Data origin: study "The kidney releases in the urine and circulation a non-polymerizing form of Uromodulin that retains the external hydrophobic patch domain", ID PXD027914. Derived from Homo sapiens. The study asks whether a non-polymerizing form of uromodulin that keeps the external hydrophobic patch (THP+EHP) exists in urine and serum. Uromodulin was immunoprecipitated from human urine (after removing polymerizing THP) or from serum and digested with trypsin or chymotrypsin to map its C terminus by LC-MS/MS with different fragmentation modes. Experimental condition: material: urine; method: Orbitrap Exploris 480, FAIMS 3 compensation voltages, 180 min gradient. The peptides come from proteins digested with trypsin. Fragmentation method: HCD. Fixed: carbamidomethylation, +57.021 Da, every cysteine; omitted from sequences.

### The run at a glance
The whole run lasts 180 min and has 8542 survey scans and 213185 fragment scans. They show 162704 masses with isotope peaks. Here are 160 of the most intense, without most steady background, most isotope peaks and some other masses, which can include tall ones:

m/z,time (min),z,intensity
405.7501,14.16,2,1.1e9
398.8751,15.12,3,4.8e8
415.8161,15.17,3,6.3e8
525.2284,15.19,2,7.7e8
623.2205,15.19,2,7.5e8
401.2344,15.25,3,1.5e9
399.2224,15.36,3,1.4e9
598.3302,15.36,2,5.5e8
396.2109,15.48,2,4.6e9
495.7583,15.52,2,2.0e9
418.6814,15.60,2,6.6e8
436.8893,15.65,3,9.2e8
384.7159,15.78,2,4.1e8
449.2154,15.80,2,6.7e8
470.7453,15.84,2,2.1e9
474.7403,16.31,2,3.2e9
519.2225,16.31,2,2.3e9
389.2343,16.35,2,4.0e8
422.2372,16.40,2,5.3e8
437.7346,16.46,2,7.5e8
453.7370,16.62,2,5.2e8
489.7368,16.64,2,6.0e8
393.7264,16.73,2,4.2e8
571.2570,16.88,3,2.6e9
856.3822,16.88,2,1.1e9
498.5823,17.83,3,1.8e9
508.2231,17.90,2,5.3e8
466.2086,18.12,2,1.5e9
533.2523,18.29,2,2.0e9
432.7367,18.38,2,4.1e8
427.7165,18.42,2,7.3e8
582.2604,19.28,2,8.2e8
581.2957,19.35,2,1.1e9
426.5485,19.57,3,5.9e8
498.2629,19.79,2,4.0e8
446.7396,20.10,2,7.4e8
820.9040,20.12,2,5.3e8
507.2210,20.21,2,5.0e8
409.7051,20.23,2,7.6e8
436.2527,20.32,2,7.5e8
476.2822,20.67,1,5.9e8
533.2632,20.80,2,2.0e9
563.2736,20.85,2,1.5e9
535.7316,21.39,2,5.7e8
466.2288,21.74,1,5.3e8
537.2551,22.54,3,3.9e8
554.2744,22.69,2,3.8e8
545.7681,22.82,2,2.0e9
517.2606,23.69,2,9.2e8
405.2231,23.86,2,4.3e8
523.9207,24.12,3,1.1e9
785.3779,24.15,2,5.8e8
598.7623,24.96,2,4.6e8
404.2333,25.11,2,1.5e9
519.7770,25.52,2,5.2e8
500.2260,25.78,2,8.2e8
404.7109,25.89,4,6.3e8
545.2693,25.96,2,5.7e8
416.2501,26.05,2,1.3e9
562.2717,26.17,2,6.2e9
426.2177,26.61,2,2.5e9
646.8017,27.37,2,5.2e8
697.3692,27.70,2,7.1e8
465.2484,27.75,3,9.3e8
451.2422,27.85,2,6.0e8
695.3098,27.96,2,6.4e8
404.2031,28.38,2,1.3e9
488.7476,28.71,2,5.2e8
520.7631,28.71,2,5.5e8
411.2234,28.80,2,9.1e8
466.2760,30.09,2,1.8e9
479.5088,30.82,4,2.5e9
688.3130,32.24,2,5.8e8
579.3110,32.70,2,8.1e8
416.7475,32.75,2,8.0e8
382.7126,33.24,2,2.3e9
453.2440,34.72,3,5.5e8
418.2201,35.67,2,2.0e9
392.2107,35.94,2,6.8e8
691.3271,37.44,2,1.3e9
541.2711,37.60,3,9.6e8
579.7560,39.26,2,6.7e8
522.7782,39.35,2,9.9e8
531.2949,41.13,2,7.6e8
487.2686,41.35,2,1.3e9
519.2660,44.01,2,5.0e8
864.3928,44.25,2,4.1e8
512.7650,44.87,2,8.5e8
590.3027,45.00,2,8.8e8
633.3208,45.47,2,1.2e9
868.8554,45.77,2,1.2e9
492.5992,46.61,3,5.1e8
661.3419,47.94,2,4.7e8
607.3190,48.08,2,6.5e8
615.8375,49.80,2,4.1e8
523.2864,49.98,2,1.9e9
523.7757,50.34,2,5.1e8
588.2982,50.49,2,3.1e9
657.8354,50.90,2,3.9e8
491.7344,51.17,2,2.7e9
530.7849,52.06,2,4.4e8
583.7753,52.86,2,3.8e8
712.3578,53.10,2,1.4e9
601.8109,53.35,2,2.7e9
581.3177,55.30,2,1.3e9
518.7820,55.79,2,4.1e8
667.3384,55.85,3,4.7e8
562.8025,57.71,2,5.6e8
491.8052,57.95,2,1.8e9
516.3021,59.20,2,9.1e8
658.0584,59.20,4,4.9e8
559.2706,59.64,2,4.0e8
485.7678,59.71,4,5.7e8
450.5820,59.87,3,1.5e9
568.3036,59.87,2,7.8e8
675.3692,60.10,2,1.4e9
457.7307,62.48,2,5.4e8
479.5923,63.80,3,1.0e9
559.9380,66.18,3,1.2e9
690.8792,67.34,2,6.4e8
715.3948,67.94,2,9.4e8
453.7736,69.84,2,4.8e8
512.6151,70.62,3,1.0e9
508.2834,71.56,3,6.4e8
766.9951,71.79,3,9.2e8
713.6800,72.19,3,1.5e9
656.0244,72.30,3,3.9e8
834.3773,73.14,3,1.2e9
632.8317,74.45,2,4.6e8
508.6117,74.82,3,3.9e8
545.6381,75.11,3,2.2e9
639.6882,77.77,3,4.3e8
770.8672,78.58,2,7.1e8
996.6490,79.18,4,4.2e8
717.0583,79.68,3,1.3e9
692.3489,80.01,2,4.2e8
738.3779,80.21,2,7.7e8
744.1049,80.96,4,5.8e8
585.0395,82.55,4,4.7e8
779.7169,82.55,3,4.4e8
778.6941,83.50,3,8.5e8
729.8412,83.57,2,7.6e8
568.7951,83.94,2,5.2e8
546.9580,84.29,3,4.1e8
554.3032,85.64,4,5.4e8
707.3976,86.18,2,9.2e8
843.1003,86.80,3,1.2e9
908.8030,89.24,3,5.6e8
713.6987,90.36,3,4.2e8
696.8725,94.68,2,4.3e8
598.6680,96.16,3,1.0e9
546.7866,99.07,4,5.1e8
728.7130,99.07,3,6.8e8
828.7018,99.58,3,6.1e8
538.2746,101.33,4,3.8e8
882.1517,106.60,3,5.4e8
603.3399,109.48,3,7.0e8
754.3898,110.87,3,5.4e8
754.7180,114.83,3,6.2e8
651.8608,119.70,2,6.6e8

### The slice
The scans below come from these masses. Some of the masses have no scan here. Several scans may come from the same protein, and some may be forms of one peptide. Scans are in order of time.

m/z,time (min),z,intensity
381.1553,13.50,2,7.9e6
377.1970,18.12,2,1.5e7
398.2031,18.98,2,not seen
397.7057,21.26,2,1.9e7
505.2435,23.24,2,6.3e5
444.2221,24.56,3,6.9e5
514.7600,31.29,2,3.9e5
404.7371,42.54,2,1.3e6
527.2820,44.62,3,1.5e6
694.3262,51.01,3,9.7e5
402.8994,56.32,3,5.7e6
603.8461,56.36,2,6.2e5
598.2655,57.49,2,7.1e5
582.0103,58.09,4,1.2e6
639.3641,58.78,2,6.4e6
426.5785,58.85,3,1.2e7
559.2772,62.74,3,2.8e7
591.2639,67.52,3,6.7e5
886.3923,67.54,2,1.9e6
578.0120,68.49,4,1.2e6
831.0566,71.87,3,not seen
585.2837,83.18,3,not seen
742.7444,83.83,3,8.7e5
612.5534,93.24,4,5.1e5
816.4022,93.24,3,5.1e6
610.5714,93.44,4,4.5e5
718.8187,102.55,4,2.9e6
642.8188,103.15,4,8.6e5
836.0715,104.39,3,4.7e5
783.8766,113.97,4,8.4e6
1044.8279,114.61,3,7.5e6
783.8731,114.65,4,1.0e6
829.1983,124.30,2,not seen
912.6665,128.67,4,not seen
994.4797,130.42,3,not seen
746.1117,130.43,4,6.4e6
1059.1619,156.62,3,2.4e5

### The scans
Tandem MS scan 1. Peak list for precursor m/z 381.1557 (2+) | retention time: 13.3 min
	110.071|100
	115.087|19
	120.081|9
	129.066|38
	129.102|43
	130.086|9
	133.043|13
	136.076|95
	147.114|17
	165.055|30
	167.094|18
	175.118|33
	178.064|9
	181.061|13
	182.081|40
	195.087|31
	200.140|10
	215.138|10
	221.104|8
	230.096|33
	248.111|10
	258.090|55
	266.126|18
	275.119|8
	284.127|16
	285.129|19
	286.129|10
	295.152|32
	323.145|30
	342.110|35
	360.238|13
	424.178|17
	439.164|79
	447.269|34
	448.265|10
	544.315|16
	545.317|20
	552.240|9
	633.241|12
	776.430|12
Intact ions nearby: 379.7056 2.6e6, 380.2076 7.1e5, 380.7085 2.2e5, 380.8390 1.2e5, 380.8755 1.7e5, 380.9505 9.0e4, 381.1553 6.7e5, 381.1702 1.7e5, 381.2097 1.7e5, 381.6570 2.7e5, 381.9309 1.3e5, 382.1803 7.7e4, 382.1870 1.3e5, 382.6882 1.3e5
Top hit: GAGHPCY, 0.90
Source protein: Putative protein-lysine deacylase ABHD14B (ABHD14B, Q96IU4)
Matched peaks: 110.071 (imm. H), 129.066 (b2), 133.043 (imm. C(cam)), 136.076 (imm. Y), 167.094 (GH-28 internal), 182.081 (y1), 195.087 (GH internal), 230.096 (PC-28 internal), 258.090 (PC internal), 266.126 (AGH internal), 295.152 (a4), 323.145 (b4), 342.110 (y2), 439.164 (y3), 633.241 (y5)

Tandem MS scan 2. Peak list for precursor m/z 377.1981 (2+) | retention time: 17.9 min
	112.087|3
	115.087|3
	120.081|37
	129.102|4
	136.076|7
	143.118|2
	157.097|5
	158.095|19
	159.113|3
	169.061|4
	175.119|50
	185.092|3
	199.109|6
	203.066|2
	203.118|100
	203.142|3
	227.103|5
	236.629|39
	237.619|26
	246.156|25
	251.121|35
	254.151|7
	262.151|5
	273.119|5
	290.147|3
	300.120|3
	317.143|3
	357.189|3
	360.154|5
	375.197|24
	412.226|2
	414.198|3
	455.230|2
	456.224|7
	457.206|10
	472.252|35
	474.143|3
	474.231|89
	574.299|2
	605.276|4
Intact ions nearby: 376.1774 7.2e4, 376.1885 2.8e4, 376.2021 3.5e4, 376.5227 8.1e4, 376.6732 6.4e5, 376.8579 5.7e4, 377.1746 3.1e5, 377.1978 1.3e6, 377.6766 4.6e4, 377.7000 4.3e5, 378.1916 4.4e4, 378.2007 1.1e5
Top hit: SPPPEAR, 0.95
Source protein: Aflatoxin B1 aldehyde reductase member 2 (AKR7A2, O43488)
Matched peaks: 112.087 (imm. R-17), 157.097 (a2), 158.095 (y1-17), 175.119 (y1), 185.092 (b2), 236.629 (y4^2), 246.156 (y2), 254.151 (a3), 357.189 (y3-18), 375.197 (y3), 455.230 (y4-17), 472.252 (y4)

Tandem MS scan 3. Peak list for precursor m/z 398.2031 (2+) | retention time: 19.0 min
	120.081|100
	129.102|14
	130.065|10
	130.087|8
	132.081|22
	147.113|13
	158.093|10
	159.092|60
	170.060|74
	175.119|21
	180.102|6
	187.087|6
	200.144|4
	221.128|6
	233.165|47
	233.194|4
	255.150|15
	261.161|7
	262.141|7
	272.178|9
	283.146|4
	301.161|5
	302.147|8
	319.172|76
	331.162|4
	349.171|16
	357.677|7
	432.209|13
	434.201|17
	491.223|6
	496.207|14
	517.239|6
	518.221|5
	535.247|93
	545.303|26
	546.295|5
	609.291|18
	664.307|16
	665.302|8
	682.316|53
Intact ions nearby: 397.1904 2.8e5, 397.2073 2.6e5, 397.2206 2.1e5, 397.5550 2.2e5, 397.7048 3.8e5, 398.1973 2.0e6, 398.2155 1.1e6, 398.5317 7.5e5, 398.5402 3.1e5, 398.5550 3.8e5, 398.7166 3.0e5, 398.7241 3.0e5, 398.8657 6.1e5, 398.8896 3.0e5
Top hit: IFTDGSR, 0.99
Source protein: Phosphoglucomutase-1 (PGM1, P36871)
Matched peaks: 120.081 (imm. F), 158.093 (y1-17), 175.119 (y1), 233.165 (a2), 261.161 (b2), 301.161 (y3-18), 302.147 (y3-17), 319.172 (y3), 434.201 (y4), 517.239 (y5-18), 518.221 (y5-17), 535.247 (y5), 664.307 (y6-18), 682.316 (y6)

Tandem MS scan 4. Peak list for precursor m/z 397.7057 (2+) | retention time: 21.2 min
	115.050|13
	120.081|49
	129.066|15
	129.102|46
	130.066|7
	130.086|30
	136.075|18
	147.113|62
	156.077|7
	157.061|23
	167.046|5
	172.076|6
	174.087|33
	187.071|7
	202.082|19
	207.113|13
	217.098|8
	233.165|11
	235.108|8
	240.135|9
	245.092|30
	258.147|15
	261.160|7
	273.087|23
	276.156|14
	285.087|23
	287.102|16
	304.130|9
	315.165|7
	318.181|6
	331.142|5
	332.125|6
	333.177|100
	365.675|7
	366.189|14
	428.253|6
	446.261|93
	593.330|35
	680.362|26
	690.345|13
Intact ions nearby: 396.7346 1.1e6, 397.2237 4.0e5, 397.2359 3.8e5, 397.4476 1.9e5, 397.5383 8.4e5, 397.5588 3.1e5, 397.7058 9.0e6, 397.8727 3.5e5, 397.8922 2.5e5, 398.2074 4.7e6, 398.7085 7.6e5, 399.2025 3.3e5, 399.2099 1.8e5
Top hit: NSFLGEK, 0.99
Source protein: Complement C4-A (C4A, P0C0L4)
Matched peaks: 120.081 (imm. F), 129.102 (y1-18), 130.086 (y1-17), 147.113 (y1), 174.087 (a2), 187.071 (GE internal), 202.082 (b2), 207.113 (SF-28 internal), 217.098 (SF-18 internal), 233.165 (FL-28 internal), 235.108 (SF internal), 258.147 (y2-18), 261.160 (FL internal), 276.156 (y2), 315.165 (y3-18), 318.181 (FLG internal), 331.142 (b3-18), 332.125 (b3-17), 333.177 (y3), 428.253 (y4-18), 446.261 (y4), 593.330 (y5), 680.362 (y6)

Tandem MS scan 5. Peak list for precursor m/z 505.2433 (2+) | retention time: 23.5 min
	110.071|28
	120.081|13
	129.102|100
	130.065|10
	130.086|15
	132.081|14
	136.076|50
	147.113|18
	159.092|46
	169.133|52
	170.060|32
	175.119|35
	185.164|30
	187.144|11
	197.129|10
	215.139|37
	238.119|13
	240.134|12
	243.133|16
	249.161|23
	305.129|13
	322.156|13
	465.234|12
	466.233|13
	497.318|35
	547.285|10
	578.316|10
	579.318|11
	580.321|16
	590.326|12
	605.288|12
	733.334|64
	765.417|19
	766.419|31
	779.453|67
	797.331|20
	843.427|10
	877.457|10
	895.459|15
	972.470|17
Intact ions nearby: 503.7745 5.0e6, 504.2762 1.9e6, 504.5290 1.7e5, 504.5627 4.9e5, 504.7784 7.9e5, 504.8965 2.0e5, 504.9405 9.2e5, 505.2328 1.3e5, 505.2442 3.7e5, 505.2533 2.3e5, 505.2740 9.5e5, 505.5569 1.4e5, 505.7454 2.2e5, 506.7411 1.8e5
Top hit: VLGTM[Oxidation]EMGR, 0.25; alternatively VLGTMEM[Oxidation]GR, 0.10
Source protein: Aflatoxin B1 aldehyde reductase member 2 (AKR7A2, O43488), if the peptide is right
Matched peaks (best match): 175.119 (y1), 185.164 (a2), 733.334 (y7-64), 797.331 (y7)

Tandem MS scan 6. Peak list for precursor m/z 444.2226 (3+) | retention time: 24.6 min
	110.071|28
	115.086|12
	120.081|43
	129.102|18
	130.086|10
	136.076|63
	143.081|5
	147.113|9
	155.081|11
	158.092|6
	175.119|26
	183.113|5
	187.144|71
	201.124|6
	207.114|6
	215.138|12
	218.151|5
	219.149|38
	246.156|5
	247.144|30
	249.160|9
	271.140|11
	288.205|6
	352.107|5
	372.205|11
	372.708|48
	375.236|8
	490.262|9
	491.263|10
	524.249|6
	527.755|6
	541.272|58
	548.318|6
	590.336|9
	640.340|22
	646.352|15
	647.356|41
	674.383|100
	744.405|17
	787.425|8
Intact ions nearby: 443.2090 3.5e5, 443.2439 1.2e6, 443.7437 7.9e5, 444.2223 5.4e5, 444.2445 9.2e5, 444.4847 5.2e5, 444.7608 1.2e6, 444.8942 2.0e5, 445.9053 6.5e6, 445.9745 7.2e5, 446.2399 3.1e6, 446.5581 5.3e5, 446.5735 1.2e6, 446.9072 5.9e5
Top hit: YIDSYEKDVAK, 0.65
Source protein: Phosphoglucomutase-1 (PGM1, P36871), if the peptide is right
Matched peaks: 129.102 (y1-18), 130.086 (y1-17), 136.076 (imm. Y), 147.113 (y1), 201.124 (y2-17), 218.151 (y2), 249.160 (a2), 527.755 (y9^2)

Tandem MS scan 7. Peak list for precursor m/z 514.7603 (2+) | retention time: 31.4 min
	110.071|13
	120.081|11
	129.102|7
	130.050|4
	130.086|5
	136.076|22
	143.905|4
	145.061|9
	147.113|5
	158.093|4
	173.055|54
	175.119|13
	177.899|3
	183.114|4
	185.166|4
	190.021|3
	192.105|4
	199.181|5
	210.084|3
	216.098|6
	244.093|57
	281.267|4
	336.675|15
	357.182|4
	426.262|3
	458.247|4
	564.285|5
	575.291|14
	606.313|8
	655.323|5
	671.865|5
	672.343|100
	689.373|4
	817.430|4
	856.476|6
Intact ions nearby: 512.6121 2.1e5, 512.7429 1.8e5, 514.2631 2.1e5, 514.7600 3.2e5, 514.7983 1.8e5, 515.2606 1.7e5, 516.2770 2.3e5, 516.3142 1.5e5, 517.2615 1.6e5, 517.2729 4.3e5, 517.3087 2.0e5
Top hit: [Carbamyl]-EALPGSGQAR, 0.90
Source protein: Putative protein-lysine deacylase ABHD14B (ABHD14B, Q96IU4)
Matched peaks: 145.061 (a1), 158.093 (y1-17), 173.055 (b1), 175.119 (y1), 216.098 (a2), 244.093 (b2), 336.675 (y7^2), 575.291 (y6), 655.323 (y7-17), 672.343 (y7)

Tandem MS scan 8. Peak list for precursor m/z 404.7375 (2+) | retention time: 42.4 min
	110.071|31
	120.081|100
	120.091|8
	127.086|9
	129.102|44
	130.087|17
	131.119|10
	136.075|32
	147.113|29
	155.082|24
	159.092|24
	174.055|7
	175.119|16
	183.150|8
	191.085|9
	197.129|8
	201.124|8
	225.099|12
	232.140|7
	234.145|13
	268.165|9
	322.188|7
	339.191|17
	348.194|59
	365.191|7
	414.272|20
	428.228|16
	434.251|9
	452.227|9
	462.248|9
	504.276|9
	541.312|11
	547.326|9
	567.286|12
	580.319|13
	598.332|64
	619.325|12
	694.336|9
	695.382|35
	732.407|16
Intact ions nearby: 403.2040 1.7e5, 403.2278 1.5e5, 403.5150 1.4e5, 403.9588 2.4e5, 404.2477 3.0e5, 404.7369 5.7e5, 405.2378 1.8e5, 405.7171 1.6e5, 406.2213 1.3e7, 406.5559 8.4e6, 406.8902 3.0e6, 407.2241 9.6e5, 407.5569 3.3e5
Top hit: LPGLGHSK, 0.99
Source protein: Putative protein-lysine deacylase ABHD14B (ABHD14B, Q96IU4)
Matched peaks: 110.071 (imm. H), 127.086 (PG-28 internal), 129.102 (y1-18), 130.087 (y1-17), 147.113 (y1), 155.082 (PG internal), 183.150 (a2), 225.099 (HS internal), 234.145 (y2), 268.165 (b3), 339.191 (y7-18^2), 348.194 (y7^2), 365.191 (GLGH internal), 428.228 (y4), 462.248 (PGLGH internal), 541.312 (y5), 580.319 (y6-18), 598.332 (y6), 695.382 (y7)

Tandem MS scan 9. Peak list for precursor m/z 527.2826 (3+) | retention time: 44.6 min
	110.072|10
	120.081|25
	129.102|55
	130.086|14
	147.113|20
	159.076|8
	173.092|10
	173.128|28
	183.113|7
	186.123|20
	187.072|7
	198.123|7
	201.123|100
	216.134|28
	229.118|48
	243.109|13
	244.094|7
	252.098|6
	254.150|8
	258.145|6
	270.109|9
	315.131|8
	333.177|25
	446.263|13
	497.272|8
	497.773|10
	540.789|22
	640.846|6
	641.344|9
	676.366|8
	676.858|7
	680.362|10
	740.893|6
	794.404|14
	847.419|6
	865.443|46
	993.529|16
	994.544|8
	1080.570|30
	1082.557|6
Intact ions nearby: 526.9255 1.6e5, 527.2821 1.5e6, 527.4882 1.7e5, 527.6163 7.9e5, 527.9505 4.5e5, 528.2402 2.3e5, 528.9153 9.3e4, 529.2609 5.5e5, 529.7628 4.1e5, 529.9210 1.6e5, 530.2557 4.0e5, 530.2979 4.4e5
Against scan 4, the neutral mass is about 785.43 Da heavier. Shared peaks include that scan's y1, y3, y4 and y6.
Top hit: VEASISKANSFLGEK, 0.99
Source protein: Complement C4-A (C4A, P0C0L4)
Matched peaks: 120.081 (imm. F), 129.102 (y1-18), 130.086 (y1-17), 147.113 (y1), 159.076 (AS internal), 187.072 (GE internal), 198.123 (SK-18 internal), 201.123 (a2), 216.134 (SK internal), 229.118 (b2), 258.145 (y2-18), 333.177 (y3), 446.263 (y4), 497.272 (y9^2), 497.773 (y9^2 13C), 540.789 (y10^2), 640.846 (y12^2), 641.344 (y12^2 13C), 676.366 (y13^2), 680.362 (y6), 740.893 (y14^2), 794.404 (y7), 865.443 (y8), 993.529 (y9), 1080.570 (y10)

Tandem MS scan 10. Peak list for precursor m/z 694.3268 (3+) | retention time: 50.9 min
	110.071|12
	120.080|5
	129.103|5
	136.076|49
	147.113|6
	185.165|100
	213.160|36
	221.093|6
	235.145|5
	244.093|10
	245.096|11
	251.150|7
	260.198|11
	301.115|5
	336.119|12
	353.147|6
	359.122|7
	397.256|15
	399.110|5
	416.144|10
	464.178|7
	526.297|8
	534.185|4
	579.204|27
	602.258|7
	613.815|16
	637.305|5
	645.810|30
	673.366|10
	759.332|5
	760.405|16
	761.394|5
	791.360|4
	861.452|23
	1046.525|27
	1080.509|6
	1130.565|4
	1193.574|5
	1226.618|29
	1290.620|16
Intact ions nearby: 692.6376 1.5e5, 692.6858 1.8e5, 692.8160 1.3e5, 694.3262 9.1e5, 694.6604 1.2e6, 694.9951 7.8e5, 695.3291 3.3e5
Top hit: IVYGDQDPM[Oxidation]GQTSFEHLK, 0.95
Source protein: Putative protein-lysine deacylase ABHD14B (ABHD14B, Q96IU4)
Matched peaks: 110.071 (imm. H), 120.080 (imm. F), 129.103 (y1-18), 136.076 (imm. Y), 147.113 (y1), 185.165 (a2), 213.160 (b2), 221.093 (YG internal), 244.093 (DQ internal), 245.096 (PM[Oxidation] internal), 251.150 (HL internal), 260.198 (y2), 301.115 (GDQ internal), 336.119 (YGD internal), 359.122 (DQD internal), 397.256 (y3), 416.144 (GDQD internal), 464.178 (YGDQ internal), 526.297 (y4), 613.815 (y11-64^2), 637.305 (y11-17^2), 645.810 (y11^2), 673.366 (y5), 760.405 (y6), 791.360 (b7), 861.452 (y7), 1046.525 (y9), 1193.574 (y10), 1226.618 (y11-64), 1290.620 (y11)

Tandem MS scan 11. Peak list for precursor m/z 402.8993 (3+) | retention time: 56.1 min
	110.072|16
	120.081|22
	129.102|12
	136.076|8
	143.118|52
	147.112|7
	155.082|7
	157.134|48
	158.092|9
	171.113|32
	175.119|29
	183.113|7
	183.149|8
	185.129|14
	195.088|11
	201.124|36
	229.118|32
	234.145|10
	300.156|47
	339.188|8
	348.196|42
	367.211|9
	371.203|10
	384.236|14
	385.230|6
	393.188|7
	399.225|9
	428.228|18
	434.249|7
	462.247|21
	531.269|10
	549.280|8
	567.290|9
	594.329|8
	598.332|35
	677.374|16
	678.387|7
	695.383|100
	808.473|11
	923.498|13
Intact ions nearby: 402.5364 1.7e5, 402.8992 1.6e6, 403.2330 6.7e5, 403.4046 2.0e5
Compared with scan 8, this peptide measures about 398.22 Da heavier. Shared peaks include that scan's y1, y2, y4, y6, y7 and y7^2.
Top hit: VAIDLPGLGHSK, 0.99
Source protein: Putative protein-lysine deacylase ABHD14B (ABHD14B, Q96IU4)
Matched peaks: 110.072 (imm. H), 129.102 (y1-18), 143.118 (a2), 147.112 (y1), 155.082 (PG internal), 157.134 (AI-28 internal), 171.113 (b2), 185.129 (AI internal), 195.088 (GH internal), 201.124 (ID-28 internal), 229.118 (ID internal), 234.145 (y2), 300.156 (AID internal), 339.188 (y7-18^2), 348.196 (y7^2), 371.203 (y3), 399.225 (b4), 428.228 (y4), 462.247 (y9^2), 549.280 (PGLGHS internal), 598.332 (y6), 677.374 (y7-18), 695.383 (y7), 808.473 (y8), 923.498 (y9)

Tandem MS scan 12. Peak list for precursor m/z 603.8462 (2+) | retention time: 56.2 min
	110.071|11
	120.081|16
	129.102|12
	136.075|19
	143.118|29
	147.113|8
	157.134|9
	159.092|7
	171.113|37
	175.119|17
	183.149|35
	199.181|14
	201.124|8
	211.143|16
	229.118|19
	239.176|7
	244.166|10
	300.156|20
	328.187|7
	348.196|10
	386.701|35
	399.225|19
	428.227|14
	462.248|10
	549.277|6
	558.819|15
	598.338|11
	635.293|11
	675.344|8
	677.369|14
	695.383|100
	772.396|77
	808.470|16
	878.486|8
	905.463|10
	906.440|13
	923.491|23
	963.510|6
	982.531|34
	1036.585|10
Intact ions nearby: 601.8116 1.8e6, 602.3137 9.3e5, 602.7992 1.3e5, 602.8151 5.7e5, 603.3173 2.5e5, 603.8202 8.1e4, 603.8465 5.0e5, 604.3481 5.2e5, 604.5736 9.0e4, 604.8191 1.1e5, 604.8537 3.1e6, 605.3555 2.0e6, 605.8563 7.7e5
The same neutral mass as scan 11, in a different charge state and at about the same time. The peaks in common include scan 11's y1, y4, y6, y7, y7^2, y8, y9 and y9^2.
Top hit: VAIDLPGLGHSK, 0.99
Source protein: Putative protein-lysine deacylase ABHD14B (ABHD14B, Q96IU4)
Matched peaks: 110.071 (imm. H), 129.102 (y1-18), 143.118 (a2), 147.113 (y1), 171.113 (b2), 183.149 (LP-28 internal), 201.124 (ID-28 internal), 211.143 (LP internal), 229.118 (ID internal), 300.156 (AID internal), 348.196 (y7^2), 399.225 (b4), 428.227 (y4), 462.248 (y9^2), 549.277 (PGLGHS internal), 598.338 (y6), 677.369 (y7-18), 695.383 (y7), 808.470 (y8), 923.491 (y9), 1036.585 (y10)

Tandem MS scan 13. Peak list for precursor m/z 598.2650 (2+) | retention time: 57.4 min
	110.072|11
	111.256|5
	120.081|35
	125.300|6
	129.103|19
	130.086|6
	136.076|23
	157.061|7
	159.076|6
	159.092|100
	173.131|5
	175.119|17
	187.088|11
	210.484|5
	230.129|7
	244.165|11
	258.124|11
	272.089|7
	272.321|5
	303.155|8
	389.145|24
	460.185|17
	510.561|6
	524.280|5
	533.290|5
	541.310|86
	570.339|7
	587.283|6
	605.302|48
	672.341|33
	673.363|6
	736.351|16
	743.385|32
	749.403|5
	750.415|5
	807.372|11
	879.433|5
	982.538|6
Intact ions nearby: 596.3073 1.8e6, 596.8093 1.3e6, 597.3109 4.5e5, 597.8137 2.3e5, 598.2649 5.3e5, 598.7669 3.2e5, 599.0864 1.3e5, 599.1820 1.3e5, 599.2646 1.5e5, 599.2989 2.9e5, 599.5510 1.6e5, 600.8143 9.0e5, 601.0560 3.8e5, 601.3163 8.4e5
Top hit: none found

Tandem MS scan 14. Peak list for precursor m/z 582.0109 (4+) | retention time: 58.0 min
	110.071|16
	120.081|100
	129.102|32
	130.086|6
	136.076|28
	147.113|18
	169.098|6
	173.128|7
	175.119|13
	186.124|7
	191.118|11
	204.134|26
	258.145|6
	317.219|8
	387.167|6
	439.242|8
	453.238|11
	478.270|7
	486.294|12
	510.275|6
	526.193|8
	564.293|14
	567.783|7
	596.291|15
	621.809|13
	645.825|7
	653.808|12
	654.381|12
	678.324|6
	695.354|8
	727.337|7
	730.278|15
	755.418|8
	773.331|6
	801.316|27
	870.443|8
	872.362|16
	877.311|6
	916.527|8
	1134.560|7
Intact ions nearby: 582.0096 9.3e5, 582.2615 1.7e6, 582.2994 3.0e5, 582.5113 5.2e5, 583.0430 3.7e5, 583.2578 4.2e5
Top hit: SGEHDFGAAFDGDGDRNM[Oxidation]ILGK, 0.99
Source protein: Phosphoglucomutase-1 (PGM1, P36871)
Matched peaks: 110.071 (imm. H), 120.081 (imm. F), 129.102 (y1-18), 130.086 (y1-17), 147.113 (y1), 186.124 (y2-18), 204.134 (y2), 317.219 (y3), 478.270 (y9-64^2), 510.275 (y9^2), 526.193 (b5), 564.293 (y11-64^2), 567.783 (y10^2), 596.291 (y11^2), 621.809 (y12-64^2), 653.808 (y12^2), 727.337 (y13^2), 730.278 (b7), 801.316 (b8), 872.362 (b9), 1134.560 (y10)

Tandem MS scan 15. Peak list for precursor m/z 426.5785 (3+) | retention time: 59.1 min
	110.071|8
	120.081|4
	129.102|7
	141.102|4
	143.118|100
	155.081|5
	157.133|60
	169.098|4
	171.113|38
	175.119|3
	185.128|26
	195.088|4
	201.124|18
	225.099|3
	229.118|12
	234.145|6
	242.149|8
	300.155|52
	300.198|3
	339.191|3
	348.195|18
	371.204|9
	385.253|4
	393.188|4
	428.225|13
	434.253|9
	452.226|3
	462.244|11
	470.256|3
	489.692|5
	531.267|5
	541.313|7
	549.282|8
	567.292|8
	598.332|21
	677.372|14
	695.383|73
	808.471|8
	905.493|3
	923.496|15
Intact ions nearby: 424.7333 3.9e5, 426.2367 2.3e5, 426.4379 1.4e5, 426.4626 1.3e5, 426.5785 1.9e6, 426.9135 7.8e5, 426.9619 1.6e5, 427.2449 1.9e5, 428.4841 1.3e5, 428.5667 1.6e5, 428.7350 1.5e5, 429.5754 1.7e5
Against scan 12, this peptide measures about 71.04 Da heavier. The peaks in common include scan 12's y4, y6, y7, y7^2, y8 and y9. Shifted by that mass: scan 12's b2 to 242.149 (b3 here), b4 to 470.256 (b5 here).
Top hit: AVAIDLPGLGHSK, 0.99
Source protein: Putative protein-lysine deacylase ABHD14B (ABHD14B, Q96IU4)
Matched peaks: 110.071 (imm. H), 129.102 (y1-18), 143.118 (a2), 155.081 (PG internal), 157.133 (AI-28 internal), 171.113 (b2), 185.128 (AI internal), 195.088 (GH internal), 201.124 (ID-28 internal), 225.099 (HS internal), 229.118 (ID internal), 234.145 (y2), 242.149 (b3), 300.155 (AID internal), 339.191 (y7-18^2), 348.195 (y7^2), 371.204 (y3), 428.225 (y4), 462.244 (PGLGH internal), 470.256 (b5), 541.313 (y5), 549.282 (PGLGHS internal), 598.332 (y6), 677.372 (y7-18), 695.383 (y7), 808.471 (y8), 905.493 (y9-18), 923.496 (y9)

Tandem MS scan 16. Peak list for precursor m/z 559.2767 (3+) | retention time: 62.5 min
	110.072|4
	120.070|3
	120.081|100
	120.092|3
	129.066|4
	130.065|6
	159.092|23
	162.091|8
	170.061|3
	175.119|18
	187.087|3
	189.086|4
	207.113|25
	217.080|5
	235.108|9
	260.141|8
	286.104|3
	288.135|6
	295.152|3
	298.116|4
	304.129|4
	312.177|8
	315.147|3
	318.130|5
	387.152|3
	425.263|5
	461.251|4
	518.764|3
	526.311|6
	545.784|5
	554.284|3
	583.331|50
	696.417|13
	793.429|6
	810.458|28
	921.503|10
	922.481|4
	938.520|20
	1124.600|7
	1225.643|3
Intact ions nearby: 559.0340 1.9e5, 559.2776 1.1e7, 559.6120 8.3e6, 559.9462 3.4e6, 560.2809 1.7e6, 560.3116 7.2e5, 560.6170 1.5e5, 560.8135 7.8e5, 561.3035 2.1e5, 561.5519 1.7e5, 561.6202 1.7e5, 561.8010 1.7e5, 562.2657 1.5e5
Top hit: FSSETWQNLGTLHR, 0.99
Source protein: Putative protein-lysine deacylase ABHD14B (ABHD14B, Q96IU4)
Matched peaks: 110.072 (imm. H), 120.081 (imm. F), 159.092 (imm. W), 175.119 (y1), 189.086 (SE-28 internal), 207.113 (a2), 217.080 (SE internal), 235.108 (b2), 260.141 (TW-28 internal), 288.135 (TW internal), 295.152 (y2-17), 304.129 (b3-18), 312.177 (y2), 315.147 (WQ internal), 318.130 (SET internal), 425.263 (y3), 461.251 (y8-17^2), 526.311 (y4), 554.284 (y9-17^2), 583.331 (y5), 696.417 (y6), 793.429 (y7-17), 810.458 (y7), 938.520 (y8), 1124.600 (y9), 1225.643 (y10)

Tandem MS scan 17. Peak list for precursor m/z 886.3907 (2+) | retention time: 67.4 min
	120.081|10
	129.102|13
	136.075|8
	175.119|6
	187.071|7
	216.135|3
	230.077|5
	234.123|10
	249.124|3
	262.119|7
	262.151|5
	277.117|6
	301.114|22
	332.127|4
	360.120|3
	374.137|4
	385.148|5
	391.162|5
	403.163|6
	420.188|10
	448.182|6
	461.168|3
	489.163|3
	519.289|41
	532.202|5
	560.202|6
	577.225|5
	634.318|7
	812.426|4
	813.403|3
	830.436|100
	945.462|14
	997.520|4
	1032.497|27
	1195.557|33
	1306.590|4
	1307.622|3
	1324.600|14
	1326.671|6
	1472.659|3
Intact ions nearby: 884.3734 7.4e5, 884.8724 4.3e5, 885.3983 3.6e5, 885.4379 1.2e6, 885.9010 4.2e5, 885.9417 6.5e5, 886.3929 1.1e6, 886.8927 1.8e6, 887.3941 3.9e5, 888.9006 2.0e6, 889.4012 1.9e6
Top hit: ADNFEYSDPVDGSISR, 0.99
Source protein: Phosphoglucomutase-1 (PGM1, P36871)
Matched peaks: 120.081 (imm. F), 136.075 (imm. Y), 175.119 (y1), 187.071 (b2), 230.077 (DN internal), 234.123 (NF-28 internal), 249.124 (FE-28 internal), 262.119 (NF internal), 262.151 (y2), 277.117 (FE internal), 301.114 (b3), 391.162 (NFE internal), 420.188 (a4), 448.182 (b4), 519.289 (y5), 560.202 (b5-17), 577.225 (b5), 634.318 (y6), 812.426 (y8-18), 813.403 (y8-17), 830.436 (y8), 945.462 (y9), 1032.497 (y10), 1195.557 (y11), 1306.590 (y12-18), 1324.600 (y12)

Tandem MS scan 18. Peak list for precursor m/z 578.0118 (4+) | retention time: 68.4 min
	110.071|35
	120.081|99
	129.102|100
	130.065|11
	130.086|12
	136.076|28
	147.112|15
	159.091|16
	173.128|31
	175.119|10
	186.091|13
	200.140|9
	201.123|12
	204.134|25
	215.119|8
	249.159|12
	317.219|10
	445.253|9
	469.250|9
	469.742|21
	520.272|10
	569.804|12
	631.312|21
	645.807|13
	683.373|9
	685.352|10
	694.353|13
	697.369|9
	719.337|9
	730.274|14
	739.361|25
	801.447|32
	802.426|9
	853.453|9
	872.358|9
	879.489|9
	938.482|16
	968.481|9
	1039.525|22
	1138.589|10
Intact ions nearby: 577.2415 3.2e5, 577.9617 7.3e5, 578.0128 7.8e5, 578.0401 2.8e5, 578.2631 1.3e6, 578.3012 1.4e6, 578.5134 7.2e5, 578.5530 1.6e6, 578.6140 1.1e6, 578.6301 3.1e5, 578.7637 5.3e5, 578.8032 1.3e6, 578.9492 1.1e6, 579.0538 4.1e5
Against scan 14, this peptide measures about 16.00 Da lighter. Recurring here: scan 14's b7, b9, y1, y2 and y3. Moved by the same mass, divided by the ion's charge: scan 14's y12^2 to 645.807, y13^2 to 719.337.
Top hit: SGEHDFGAAFDGDGDRNMILGK, 0.90
Source protein: Phosphoglucomutase-1 (PGM1, P36871)
Matched peaks: 110.071 (imm. H), 120.081 (imm. F), 129.102 (y1-18), 130.086 (y1-17), 147.112 (y1), 204.134 (y2), 317.219 (y3), 645.807 (y12^2), 719.337 (y13^2), 730.274 (b7), 872.358 (b9)
Likely co-fragmented peptide: IKPDGSSLM[Oxidation]NIVTHGIGENGVR/4 at m/z 578.30, with 175.119 (y1), 445.253 (y4), 631.312 (y6), 685.352 (b7), 938.482 (y9), 1039.525 (y10), 1138.589 (y11)

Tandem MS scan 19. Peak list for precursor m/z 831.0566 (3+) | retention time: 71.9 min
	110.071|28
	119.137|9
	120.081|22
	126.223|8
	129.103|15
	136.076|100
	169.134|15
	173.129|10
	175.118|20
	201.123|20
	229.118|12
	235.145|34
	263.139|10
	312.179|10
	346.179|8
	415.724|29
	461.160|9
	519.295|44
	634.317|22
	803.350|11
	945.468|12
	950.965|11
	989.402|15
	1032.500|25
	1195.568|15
Compared with scan 17, this peptide measures about 719.38 Da heavier. Shared peaks include scan 17's y1, y5, y6, y9, y10 and y11.
Top hit: VYTVEKADNFEYSDPVDGSISR, 0.90
Source protein: Phosphoglucomutase-1 (PGM1, P36871)
Matched peaks: 120.081 (imm. F), 136.076 (imm. Y), 173.129 (TV-28 internal), 175.118 (y1), 201.123 (TV internal), 229.118 (VE internal), 235.145 (a2), 263.139 (b2), 346.179 (b3-18), 415.724 (y8^2), 519.295 (y5), 634.317 (y6), 945.468 (y9), 1032.500 (y10), 1195.568 (y11)

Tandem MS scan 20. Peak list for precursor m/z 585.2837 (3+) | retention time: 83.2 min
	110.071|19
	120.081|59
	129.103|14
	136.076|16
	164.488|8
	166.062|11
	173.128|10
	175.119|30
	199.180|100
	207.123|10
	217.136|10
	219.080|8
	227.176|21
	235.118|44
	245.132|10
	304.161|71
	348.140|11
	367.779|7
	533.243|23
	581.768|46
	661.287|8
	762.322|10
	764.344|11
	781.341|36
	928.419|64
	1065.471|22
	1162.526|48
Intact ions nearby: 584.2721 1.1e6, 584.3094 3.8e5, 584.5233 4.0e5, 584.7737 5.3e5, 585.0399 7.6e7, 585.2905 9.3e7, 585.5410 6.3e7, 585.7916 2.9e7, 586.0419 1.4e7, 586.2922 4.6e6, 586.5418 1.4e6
Top hit: IIMSFPHFYQADER, 0.99
Source protein: Lysosome membrane protein 2 (SCARB2, Q14108)
Matched peaks: 110.071 (imm. H), 120.081 (imm. F), 136.076 (imm. Y), 175.119 (y1), 199.180 (a2), 207.123 (PH-28 internal), 217.136 (IM-28 internal), 219.080 (MS internal), 227.176 (b2), 235.118 (PH internal), 245.132 (IM internal), 304.161 (y2), 533.243 (y8^2), 581.768 (y9^2), 764.344 (y12^2), 781.341 (y6), 928.419 (y7), 1065.471 (y8), 1162.526 (y9)

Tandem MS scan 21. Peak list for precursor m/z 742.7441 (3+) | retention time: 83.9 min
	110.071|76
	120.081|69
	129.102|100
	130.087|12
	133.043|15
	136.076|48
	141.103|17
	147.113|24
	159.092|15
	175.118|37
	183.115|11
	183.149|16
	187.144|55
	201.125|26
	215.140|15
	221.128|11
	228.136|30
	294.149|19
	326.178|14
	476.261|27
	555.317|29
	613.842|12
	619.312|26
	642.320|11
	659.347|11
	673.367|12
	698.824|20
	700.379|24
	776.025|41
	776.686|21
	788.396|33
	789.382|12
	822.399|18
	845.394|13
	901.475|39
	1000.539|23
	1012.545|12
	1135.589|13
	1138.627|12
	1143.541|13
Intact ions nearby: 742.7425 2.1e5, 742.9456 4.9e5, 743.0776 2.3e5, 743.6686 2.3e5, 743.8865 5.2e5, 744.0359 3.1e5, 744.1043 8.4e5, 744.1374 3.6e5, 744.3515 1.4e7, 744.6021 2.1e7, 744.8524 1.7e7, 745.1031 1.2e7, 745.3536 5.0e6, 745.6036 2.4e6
Top hit: TLKDGKPFPELVLEQQLDR, 0.90
Source protein: Protocadherin gamma-C5 (PCDHGC5, Q9Y5F6)
Matched peaks: 120.081 (imm. F), 175.118 (y1), 187.144 (a2), 215.140 (b2), 613.842 (b11^2), 642.320 (y5-17), 659.347 (y5), 788.396 (y6), 901.475 (y7), 1000.539 (y8)

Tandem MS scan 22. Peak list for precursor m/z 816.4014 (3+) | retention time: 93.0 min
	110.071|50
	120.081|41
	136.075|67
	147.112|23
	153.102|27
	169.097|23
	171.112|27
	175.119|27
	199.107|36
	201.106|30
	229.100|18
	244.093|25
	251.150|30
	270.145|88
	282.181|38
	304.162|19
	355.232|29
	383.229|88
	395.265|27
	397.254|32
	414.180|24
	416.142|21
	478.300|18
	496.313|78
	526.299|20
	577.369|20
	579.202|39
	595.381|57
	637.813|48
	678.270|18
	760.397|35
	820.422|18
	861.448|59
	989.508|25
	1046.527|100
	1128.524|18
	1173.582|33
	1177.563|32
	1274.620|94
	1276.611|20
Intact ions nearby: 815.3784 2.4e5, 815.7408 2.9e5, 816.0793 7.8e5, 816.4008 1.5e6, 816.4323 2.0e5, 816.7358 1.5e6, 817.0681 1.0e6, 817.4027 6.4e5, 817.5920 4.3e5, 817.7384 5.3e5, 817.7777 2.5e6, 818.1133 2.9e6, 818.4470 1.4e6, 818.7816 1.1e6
Against scan 10, this peptide measures about 366.22 Da heavier. The peaks in common include that scan's y1, y3, y4, y6, y7 and y9.
Top hit: TPALIVYGDQDPMGQTSFEHLK, 0.99
Source protein: Putative protein-lysine deacylase ABHD14B (ABHD14B, Q96IU4)
Matched peaks: 110.071 (imm. H), 120.081 (imm. F), 136.075 (imm. Y), 147.112 (y1), 169.097 (PA internal), 171.112 (a2), 199.107 (b2), 201.106 (PM-28 internal), 229.100 (PM internal), 244.093 (DQ internal), 251.150 (HL internal), 270.145 (b3), 282.181 (PAL internal), 355.232 (a4), 383.229 (b4), 395.265 (PALI internal), 397.254 (y3), 414.180 (FEH internal), 416.142 (GDQD internal), 478.300 (b5-18), 496.313 (b5), 526.299 (y4), 577.369 (b6-18), 595.381 (b6), 637.813 (y11^2), 760.397 (y6), 861.448 (y7), 989.508 (y8), 1046.527 (y9), 1173.582 (b11), 1177.563 (y10), 1274.620 (y11)

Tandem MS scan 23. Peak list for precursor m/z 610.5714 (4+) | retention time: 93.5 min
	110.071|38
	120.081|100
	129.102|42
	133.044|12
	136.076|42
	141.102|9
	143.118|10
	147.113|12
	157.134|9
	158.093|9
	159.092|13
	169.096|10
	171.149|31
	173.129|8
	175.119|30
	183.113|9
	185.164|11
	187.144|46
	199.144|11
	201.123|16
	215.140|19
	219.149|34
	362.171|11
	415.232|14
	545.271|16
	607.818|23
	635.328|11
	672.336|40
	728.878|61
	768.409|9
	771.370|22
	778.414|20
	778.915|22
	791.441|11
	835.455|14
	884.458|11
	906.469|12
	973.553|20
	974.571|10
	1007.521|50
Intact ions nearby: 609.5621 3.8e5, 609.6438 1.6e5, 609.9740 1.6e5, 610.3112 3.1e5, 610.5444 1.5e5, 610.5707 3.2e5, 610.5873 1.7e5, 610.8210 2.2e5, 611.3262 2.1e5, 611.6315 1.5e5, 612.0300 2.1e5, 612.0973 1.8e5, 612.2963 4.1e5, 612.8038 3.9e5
Top hit: DGKPFPELVLEQQLDREAQAR, 0.90
Source protein: Protocadherin gamma-C5 (PCDHGC5, Q9Y5F6)
Matched peaks: 120.081 (imm. F), 158.093 (y1-17), 175.119 (y1), 545.271 (b5), 607.818 (y10^2), 672.336 (y11^2), 728.878 (y12^2), 771.370 (b7), 778.414 (y13^2), 778.915 (y13^2 13C), 884.458 (b8)

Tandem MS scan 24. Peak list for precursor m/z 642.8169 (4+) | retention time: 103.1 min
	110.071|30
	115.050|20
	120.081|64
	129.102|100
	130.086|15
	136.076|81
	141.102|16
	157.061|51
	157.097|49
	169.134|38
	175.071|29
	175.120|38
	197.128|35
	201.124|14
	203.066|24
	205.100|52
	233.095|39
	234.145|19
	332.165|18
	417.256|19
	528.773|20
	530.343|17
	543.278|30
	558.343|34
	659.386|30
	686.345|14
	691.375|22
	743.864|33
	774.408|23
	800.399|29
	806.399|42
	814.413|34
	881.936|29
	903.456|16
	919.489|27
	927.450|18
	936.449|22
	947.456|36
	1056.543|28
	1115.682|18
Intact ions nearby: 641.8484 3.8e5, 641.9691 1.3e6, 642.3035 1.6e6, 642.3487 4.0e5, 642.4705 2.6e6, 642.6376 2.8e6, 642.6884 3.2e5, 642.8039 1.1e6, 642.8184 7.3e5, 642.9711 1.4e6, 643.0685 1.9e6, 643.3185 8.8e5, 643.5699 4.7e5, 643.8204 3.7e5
Top hit: TMVFPVMYLN[Deamidated]ESVHIDKETASR, 0.98
Source protein: Lysosome membrane protein 2 (SCARB2, Q14108)
Matched peaks: 110.071 (imm. H), 120.081 (imm. F), 136.076 (imm. Y), 169.134 (PV-28 internal), 175.120 (y1), 197.128 (PV internal), 205.100 (a2), 233.095 (b2), 332.165 (b3), 528.773 (y9^2), 686.345 (y12^2), 691.375 (y6), 743.864 (y13^2), 800.399 (y14^2), 806.399 (b7), 881.936 (b15^2), 919.489 (y8), 947.456 (y16^2), 1056.543 (y9)

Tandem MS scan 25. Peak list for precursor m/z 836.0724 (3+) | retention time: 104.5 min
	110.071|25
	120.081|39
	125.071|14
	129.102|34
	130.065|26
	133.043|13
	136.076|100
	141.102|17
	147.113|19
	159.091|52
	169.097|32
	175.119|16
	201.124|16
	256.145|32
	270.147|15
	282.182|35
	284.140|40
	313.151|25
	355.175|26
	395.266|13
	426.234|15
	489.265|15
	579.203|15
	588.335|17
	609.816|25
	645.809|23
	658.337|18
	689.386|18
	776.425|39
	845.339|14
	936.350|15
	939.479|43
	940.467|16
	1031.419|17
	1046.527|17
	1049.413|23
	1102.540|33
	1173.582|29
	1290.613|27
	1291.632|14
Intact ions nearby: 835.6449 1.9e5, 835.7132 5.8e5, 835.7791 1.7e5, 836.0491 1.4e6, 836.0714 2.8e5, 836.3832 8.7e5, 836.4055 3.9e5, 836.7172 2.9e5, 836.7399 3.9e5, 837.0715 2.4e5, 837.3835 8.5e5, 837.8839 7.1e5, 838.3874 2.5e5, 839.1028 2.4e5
Top hit: [Carbamyl]-TPALIVYGDQDPM[Oxidation]GQTSFEHLK, 0.35
Source protein: Putative protein-lysine deacylase ABHD14B (ABHD14B, Q96IU4), if the peptide is right
Matched peaks: 110.071 (imm. H), 120.081 (imm. F), 129.102 (y1-18), 136.076 (imm. Y), 147.113 (y1), 282.182 (PAL internal), 313.151 (b3), 395.266 (PALI internal), 426.234 (b4), 645.809 (y11^2), 1046.527 (y9), 1290.613 (y11)

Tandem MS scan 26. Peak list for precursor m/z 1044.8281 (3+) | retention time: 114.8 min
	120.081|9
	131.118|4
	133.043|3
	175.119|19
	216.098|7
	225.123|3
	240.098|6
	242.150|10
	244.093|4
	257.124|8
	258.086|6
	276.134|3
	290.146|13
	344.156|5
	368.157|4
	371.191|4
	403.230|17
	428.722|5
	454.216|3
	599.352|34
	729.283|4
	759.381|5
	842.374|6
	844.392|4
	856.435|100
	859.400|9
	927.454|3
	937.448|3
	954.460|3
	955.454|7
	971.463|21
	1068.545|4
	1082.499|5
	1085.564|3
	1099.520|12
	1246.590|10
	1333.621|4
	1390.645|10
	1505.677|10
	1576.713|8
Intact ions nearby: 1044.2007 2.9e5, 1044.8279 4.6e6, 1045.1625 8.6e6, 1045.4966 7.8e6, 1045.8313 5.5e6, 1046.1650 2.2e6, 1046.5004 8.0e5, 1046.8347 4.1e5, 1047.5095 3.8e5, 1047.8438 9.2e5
Top hit: LQETSNWLLSQQQADGSFQDPCPVLDR, 0.99
Source protein: Complement C4-A (C4A, P0C0L4)
Matched peaks: 120.081 (imm. F), 133.043 (imm. C(cam)), 175.119 (y1), 216.098 (SQ internal), 225.123 (b2-17), 242.150 (b2), 244.093 (QD internal), 257.124 (QQ internal), 276.134 (FQ internal), 290.146 (y2), 344.156 (SQQ internal), 371.191 (b3), 403.230 (y3), 428.722 (y7^2), 454.216 (PCPV internal), 599.352 (y5), 759.381 (y6), 842.374 (b7-17), 856.435 (y7), 859.400 (b7), 955.454 (b8-17), 971.463 (y8), 1068.545 (b9-17), 1082.499 (y9-17), 1085.564 (b9), 1099.520 (y9), 1246.590 (y10), 1333.621 (y11), 1390.645 (y12), 1505.677 (y13), 1576.713 (y14)

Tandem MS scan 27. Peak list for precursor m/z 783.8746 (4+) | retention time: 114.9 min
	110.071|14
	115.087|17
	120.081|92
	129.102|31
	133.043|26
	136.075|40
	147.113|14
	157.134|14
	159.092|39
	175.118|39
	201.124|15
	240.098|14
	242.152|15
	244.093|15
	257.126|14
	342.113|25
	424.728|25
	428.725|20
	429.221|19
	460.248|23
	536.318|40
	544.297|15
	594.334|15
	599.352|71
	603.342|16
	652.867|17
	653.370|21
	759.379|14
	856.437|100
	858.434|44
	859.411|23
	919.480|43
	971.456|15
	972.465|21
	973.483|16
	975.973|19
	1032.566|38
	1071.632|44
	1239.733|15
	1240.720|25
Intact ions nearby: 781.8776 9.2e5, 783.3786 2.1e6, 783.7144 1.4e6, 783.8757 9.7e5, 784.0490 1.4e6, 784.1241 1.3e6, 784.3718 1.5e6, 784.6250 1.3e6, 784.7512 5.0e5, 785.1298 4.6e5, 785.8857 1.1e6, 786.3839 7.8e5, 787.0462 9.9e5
Same neutral mass as scan 26, in a different charge state and at about the same time. Shared peaks include scan 26's b2, b7, y1, y5, y6, y7, y7^2 and y8.
Top hit: LQETSNWLLSQQQADGSFQDPCPVLDR, 0.90
Source protein: Complement C4-A (C4A, P0C0L4)
Matched peaks: 120.081 (imm. F), 133.043 (imm. C(cam)), 159.092 (imm. W), 175.118 (y1), 201.124 (LS internal), 242.152 (b2), 244.093 (QD internal), 257.126 (QQ internal), 428.725 (y7^2), 599.352 (y5), 759.379 (y6), 856.437 (y7), 859.411 (b7), 971.456 (y8), 972.465 (b8)

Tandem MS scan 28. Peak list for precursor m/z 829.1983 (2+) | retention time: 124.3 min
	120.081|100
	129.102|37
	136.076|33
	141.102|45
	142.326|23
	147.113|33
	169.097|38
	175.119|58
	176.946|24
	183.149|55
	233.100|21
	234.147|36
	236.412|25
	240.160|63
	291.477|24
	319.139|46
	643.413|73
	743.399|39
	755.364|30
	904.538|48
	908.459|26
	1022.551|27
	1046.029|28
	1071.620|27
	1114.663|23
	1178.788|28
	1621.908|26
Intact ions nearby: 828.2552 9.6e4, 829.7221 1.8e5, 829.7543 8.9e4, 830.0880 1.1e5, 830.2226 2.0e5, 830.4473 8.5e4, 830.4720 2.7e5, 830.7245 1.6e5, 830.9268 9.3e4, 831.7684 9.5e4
Top hit: unknown

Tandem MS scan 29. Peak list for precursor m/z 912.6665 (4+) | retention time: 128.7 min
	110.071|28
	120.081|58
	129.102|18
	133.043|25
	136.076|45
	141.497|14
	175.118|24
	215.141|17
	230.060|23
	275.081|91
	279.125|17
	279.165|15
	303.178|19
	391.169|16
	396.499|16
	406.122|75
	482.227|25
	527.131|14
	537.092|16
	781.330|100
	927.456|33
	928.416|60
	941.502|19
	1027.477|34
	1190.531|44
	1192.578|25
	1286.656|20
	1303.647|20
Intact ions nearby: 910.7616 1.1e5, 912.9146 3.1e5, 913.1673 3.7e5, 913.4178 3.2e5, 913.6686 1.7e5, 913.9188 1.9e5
Top hit: CNMINGTDGDSFHPLITKDEVLYVFPSDFCR, 0.90
Source protein: Lysosome membrane protein 2 (SCARB2, Q14108)
Matched peaks: 110.071 (imm. H), 120.081 (imm. F), 133.043 (a1), 136.076 (imm. Y), 175.118 (y1), 215.141 (IT internal), 275.081 (b2), 391.169 (y6^2), 406.122 (b3), 781.330 (y6), 1190.531 (y9)

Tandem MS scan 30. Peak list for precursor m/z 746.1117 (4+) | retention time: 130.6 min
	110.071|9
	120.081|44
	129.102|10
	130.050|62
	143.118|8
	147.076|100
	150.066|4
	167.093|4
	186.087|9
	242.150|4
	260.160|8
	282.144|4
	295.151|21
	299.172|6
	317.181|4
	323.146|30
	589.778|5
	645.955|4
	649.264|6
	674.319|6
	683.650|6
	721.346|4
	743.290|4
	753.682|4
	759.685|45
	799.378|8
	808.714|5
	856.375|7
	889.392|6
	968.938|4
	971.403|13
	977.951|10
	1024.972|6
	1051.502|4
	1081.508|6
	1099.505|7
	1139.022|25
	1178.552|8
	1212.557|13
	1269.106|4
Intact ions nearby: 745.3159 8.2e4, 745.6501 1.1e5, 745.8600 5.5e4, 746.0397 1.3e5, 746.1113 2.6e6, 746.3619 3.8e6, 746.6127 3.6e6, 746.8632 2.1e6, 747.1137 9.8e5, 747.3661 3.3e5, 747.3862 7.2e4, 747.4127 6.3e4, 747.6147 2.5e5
Top hit: GAGHPCYLDKPEEWHTGLLDFLQGLQ, 0.99
Source protein: Putative protein-lysine deacylase ABHD14B (ABHD14B, Q96IU4)
Matched peaks: 110.071 (imm. H), 120.081 (imm. F), 130.050 (y1-17), 147.076 (y1), 186.087 (b3), 242.150 (y2-18), 260.160 (y2), 295.151 (a4), 299.172 (y3-18), 317.181 (y3), 323.146 (b4), 589.778 (b11-18^2), 645.955 (b17^3), 649.264 (PCYLD internal), 683.650 (b18^3), 721.346 (b19^3), 743.290 (b7), 759.685 (b20^3), 808.714 (b21^3), 856.375 (b8), 889.392 (b15^2), 971.403 (b9), 1024.972 (b18^2), 1081.508 (b19^2), 1099.505 (b10), 1139.022 (b20^2), 1178.552 (b11-18), 1212.557 (b21^2), 1269.106 (b22^2)

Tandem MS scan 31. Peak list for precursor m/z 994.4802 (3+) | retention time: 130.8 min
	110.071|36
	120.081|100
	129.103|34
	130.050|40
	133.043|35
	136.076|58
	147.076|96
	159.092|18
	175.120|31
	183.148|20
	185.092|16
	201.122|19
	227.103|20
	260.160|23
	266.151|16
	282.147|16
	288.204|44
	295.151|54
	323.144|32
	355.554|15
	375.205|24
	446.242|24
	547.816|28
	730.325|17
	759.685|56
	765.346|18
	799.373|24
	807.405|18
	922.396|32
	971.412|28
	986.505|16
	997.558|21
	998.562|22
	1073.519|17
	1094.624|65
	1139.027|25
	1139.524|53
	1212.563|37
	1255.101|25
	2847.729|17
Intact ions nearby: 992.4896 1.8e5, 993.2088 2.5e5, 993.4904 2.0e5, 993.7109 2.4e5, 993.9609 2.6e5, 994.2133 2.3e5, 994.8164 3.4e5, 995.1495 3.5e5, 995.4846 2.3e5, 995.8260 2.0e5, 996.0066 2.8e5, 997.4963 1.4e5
The same neutral mass as scan 30, in a different charge state and at about the same time. Recurring here: scan 30's b4, b9, b20^2, b21^2, y1 and y2.
Top hit: GAGHPCYLDKPEEWHTGLLDFLQGLQ, 0.60
Source protein: Putative protein-lysine deacylase ABHD14B (ABHD14B, Q96IU4), if the peptide is right
Matched peaks: 110.071 (imm. H), 120.081 (imm. F), 130.050 (y1-17), 133.043 (imm. C(cam)), 136.076 (imm. Y), 147.076 (y1), 159.092 (imm. W), 260.160 (y2), 295.151 (a4), 323.144 (b4), 446.242 (FLQG internal), 971.412 (b9), 1139.027 (b20^2), 1139.524 (b20^2 13C), 1212.563 (b21^2)

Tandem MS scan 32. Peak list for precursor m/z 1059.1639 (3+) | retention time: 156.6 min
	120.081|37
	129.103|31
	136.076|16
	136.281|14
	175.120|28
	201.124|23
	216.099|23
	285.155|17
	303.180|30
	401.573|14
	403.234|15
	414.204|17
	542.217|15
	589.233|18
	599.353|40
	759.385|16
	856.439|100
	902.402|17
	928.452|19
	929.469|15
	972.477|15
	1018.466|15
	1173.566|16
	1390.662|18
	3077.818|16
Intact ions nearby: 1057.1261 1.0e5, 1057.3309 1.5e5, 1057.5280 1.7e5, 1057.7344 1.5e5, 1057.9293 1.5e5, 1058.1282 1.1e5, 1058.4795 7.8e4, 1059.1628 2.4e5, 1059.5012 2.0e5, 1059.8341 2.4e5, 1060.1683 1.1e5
Top hit: [Carbamyl]-LQETSNWLLSQQQADGSFQDPCPVLDR, 0.40
Source protein: Complement C4-A (C4A, P0C0L4), if the peptide is right
Matched peaks: 120.081 (imm. F), 129.103 (a1), 175.120 (y1), 201.124 (LS internal), 216.099 (SQ internal), 285.155 (b2), 403.234 (y3), 414.204 (b3), 599.353 (y5), 759.385 (y6), 856.439 (y7), 902.402 (b7), 1390.662 (y12)

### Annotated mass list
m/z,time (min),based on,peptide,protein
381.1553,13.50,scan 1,GAGHPCY,ABHD14B
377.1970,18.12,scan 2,SPPPEAR,AKR7A2
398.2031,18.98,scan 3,IFTDGSR,PGM1
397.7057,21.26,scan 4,NSFLGEK,C4A
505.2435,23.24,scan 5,VLGTM[Oxidation]EMGR (only a guess),"AKR7A2, if the peptide is right"
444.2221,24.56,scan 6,YIDSYEKDVAK (uncertain),"PGM1, if the peptide is right"
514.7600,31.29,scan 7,[Carbamyl]-EALPGSGQAR,ABHD14B
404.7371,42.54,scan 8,LPGLGHSK,ABHD14B
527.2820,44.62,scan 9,VEASISKANSFLGEK,C4A
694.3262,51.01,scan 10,IVYGDQDPM[Oxidation]GQTSFEHLK,ABHD14B
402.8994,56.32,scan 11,VAIDLPGLGHSK,ABHD14B
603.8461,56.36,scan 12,VAIDLPGLGHSK,ABHD14B
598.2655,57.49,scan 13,unknown,-
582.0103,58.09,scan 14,SGEHDFGAAFDGDGDRNM[Oxidation]ILGK,PGM1
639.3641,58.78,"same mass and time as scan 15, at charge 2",AVAIDLPGLGHSK,ABHD14B
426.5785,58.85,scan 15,AVAIDLPGLGHSK,ABHD14B
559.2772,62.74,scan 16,FSSETWQNLGTLHR,ABHD14B
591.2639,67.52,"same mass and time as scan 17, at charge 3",ADNFEYSDPVDGSISR,PGM1
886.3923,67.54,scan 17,ADNFEYSDPVDGSISR,PGM1
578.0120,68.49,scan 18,SGEHDFGAAFDGDGDRNMILGK,PGM1
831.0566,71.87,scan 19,VYTVEKADNFEYSDPVDGSISR,PGM1
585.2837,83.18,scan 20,IIMSFPHFYQADER,SCARB2
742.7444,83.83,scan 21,TLKDGKPFPELVLEQQLDR,PCDHGC5
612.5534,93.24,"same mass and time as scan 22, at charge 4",TPALIVYGDQDPMGQTSFEHLK,ABHD14B
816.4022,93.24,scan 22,TPALIVYGDQDPMGQTSFEHLK,ABHD14B
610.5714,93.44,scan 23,DGKPFPELVLEQQLDREAQAR,PCDHGC5
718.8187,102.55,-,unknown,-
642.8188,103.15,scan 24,TMVFPVMYLN[Deamidated]ESVHIDKETASR,SCARB2
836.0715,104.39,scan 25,[Carbamyl]-TPALIVYGDQDPM[Oxidation]GQTSFEHLK (only a guess),"ABHD14B, if the peptide is right"
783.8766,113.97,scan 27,LQETSNWLLSQQQADGSFQDPCPVLDR,C4A
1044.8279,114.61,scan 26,LQETSNWLLSQQQADGSFQDPCPVLDR,C4A
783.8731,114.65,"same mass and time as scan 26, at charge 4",LQETSNWLLSQQQADGSFQDPCPVLDR,C4A
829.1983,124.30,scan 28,unknown,-
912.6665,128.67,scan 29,CNMINGTDGDSFHPLITKDEVLYVFPSDFCR,SCARB2
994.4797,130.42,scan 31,GAGHPCYLDKPEEWHTGLLDFLQGLQ (uncertain),"ABHD14B, if the peptide is right"
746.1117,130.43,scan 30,GAGHPCYLDKPEEWHTGLLDFLQGLQ,ABHD14B
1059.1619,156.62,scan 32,[Carbamyl]-LQETSNWLLSQQQADGSFQDPCPVLDR (only a guess),"C4A, if the peptide is right"

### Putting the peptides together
- Scans 1, 7, 8, 10, 11, 12, 15, 16, 22 and 30: 9 peptides of Putative protein-lysine deacylase ABHD14B (ABHD14B, Q96IU4). These scans cover residues 23-32, 43-56, 64-76, 152-173 and 185-210 of its 210 residues. Scans 25 and 31 may belong here too.
- Scans 3, 14, 17, 18 and 19: 4 peptides of Phosphoglucomutase-1 (PGM1, P36871). These scans cover residues 278-299, 465-486 and 493-499 of its 562 residues. Scan 6 may belong here too.
- Scans 4, 9, 26 and 27: 3 peptides of Complement C4-A (C4A, P0C0L4). These scans cover residues 1100-1126 and 1168-1182 of its 1744 residues. Scan 32 may belong here too.
- Scans 20, 24 and 29: 3 peptides of Lysosome membrane protein 2 (SCARB2, Q14108). These scans cover residues 245-275, 335-348 and 403-424 of its 478 residues.
- Scans 21 and 23: 2 peptides of Protocadherin gamma-C5 (PCDHGC5, Q9Y5F6). These scans cover residues 184-207 of its 944 residues.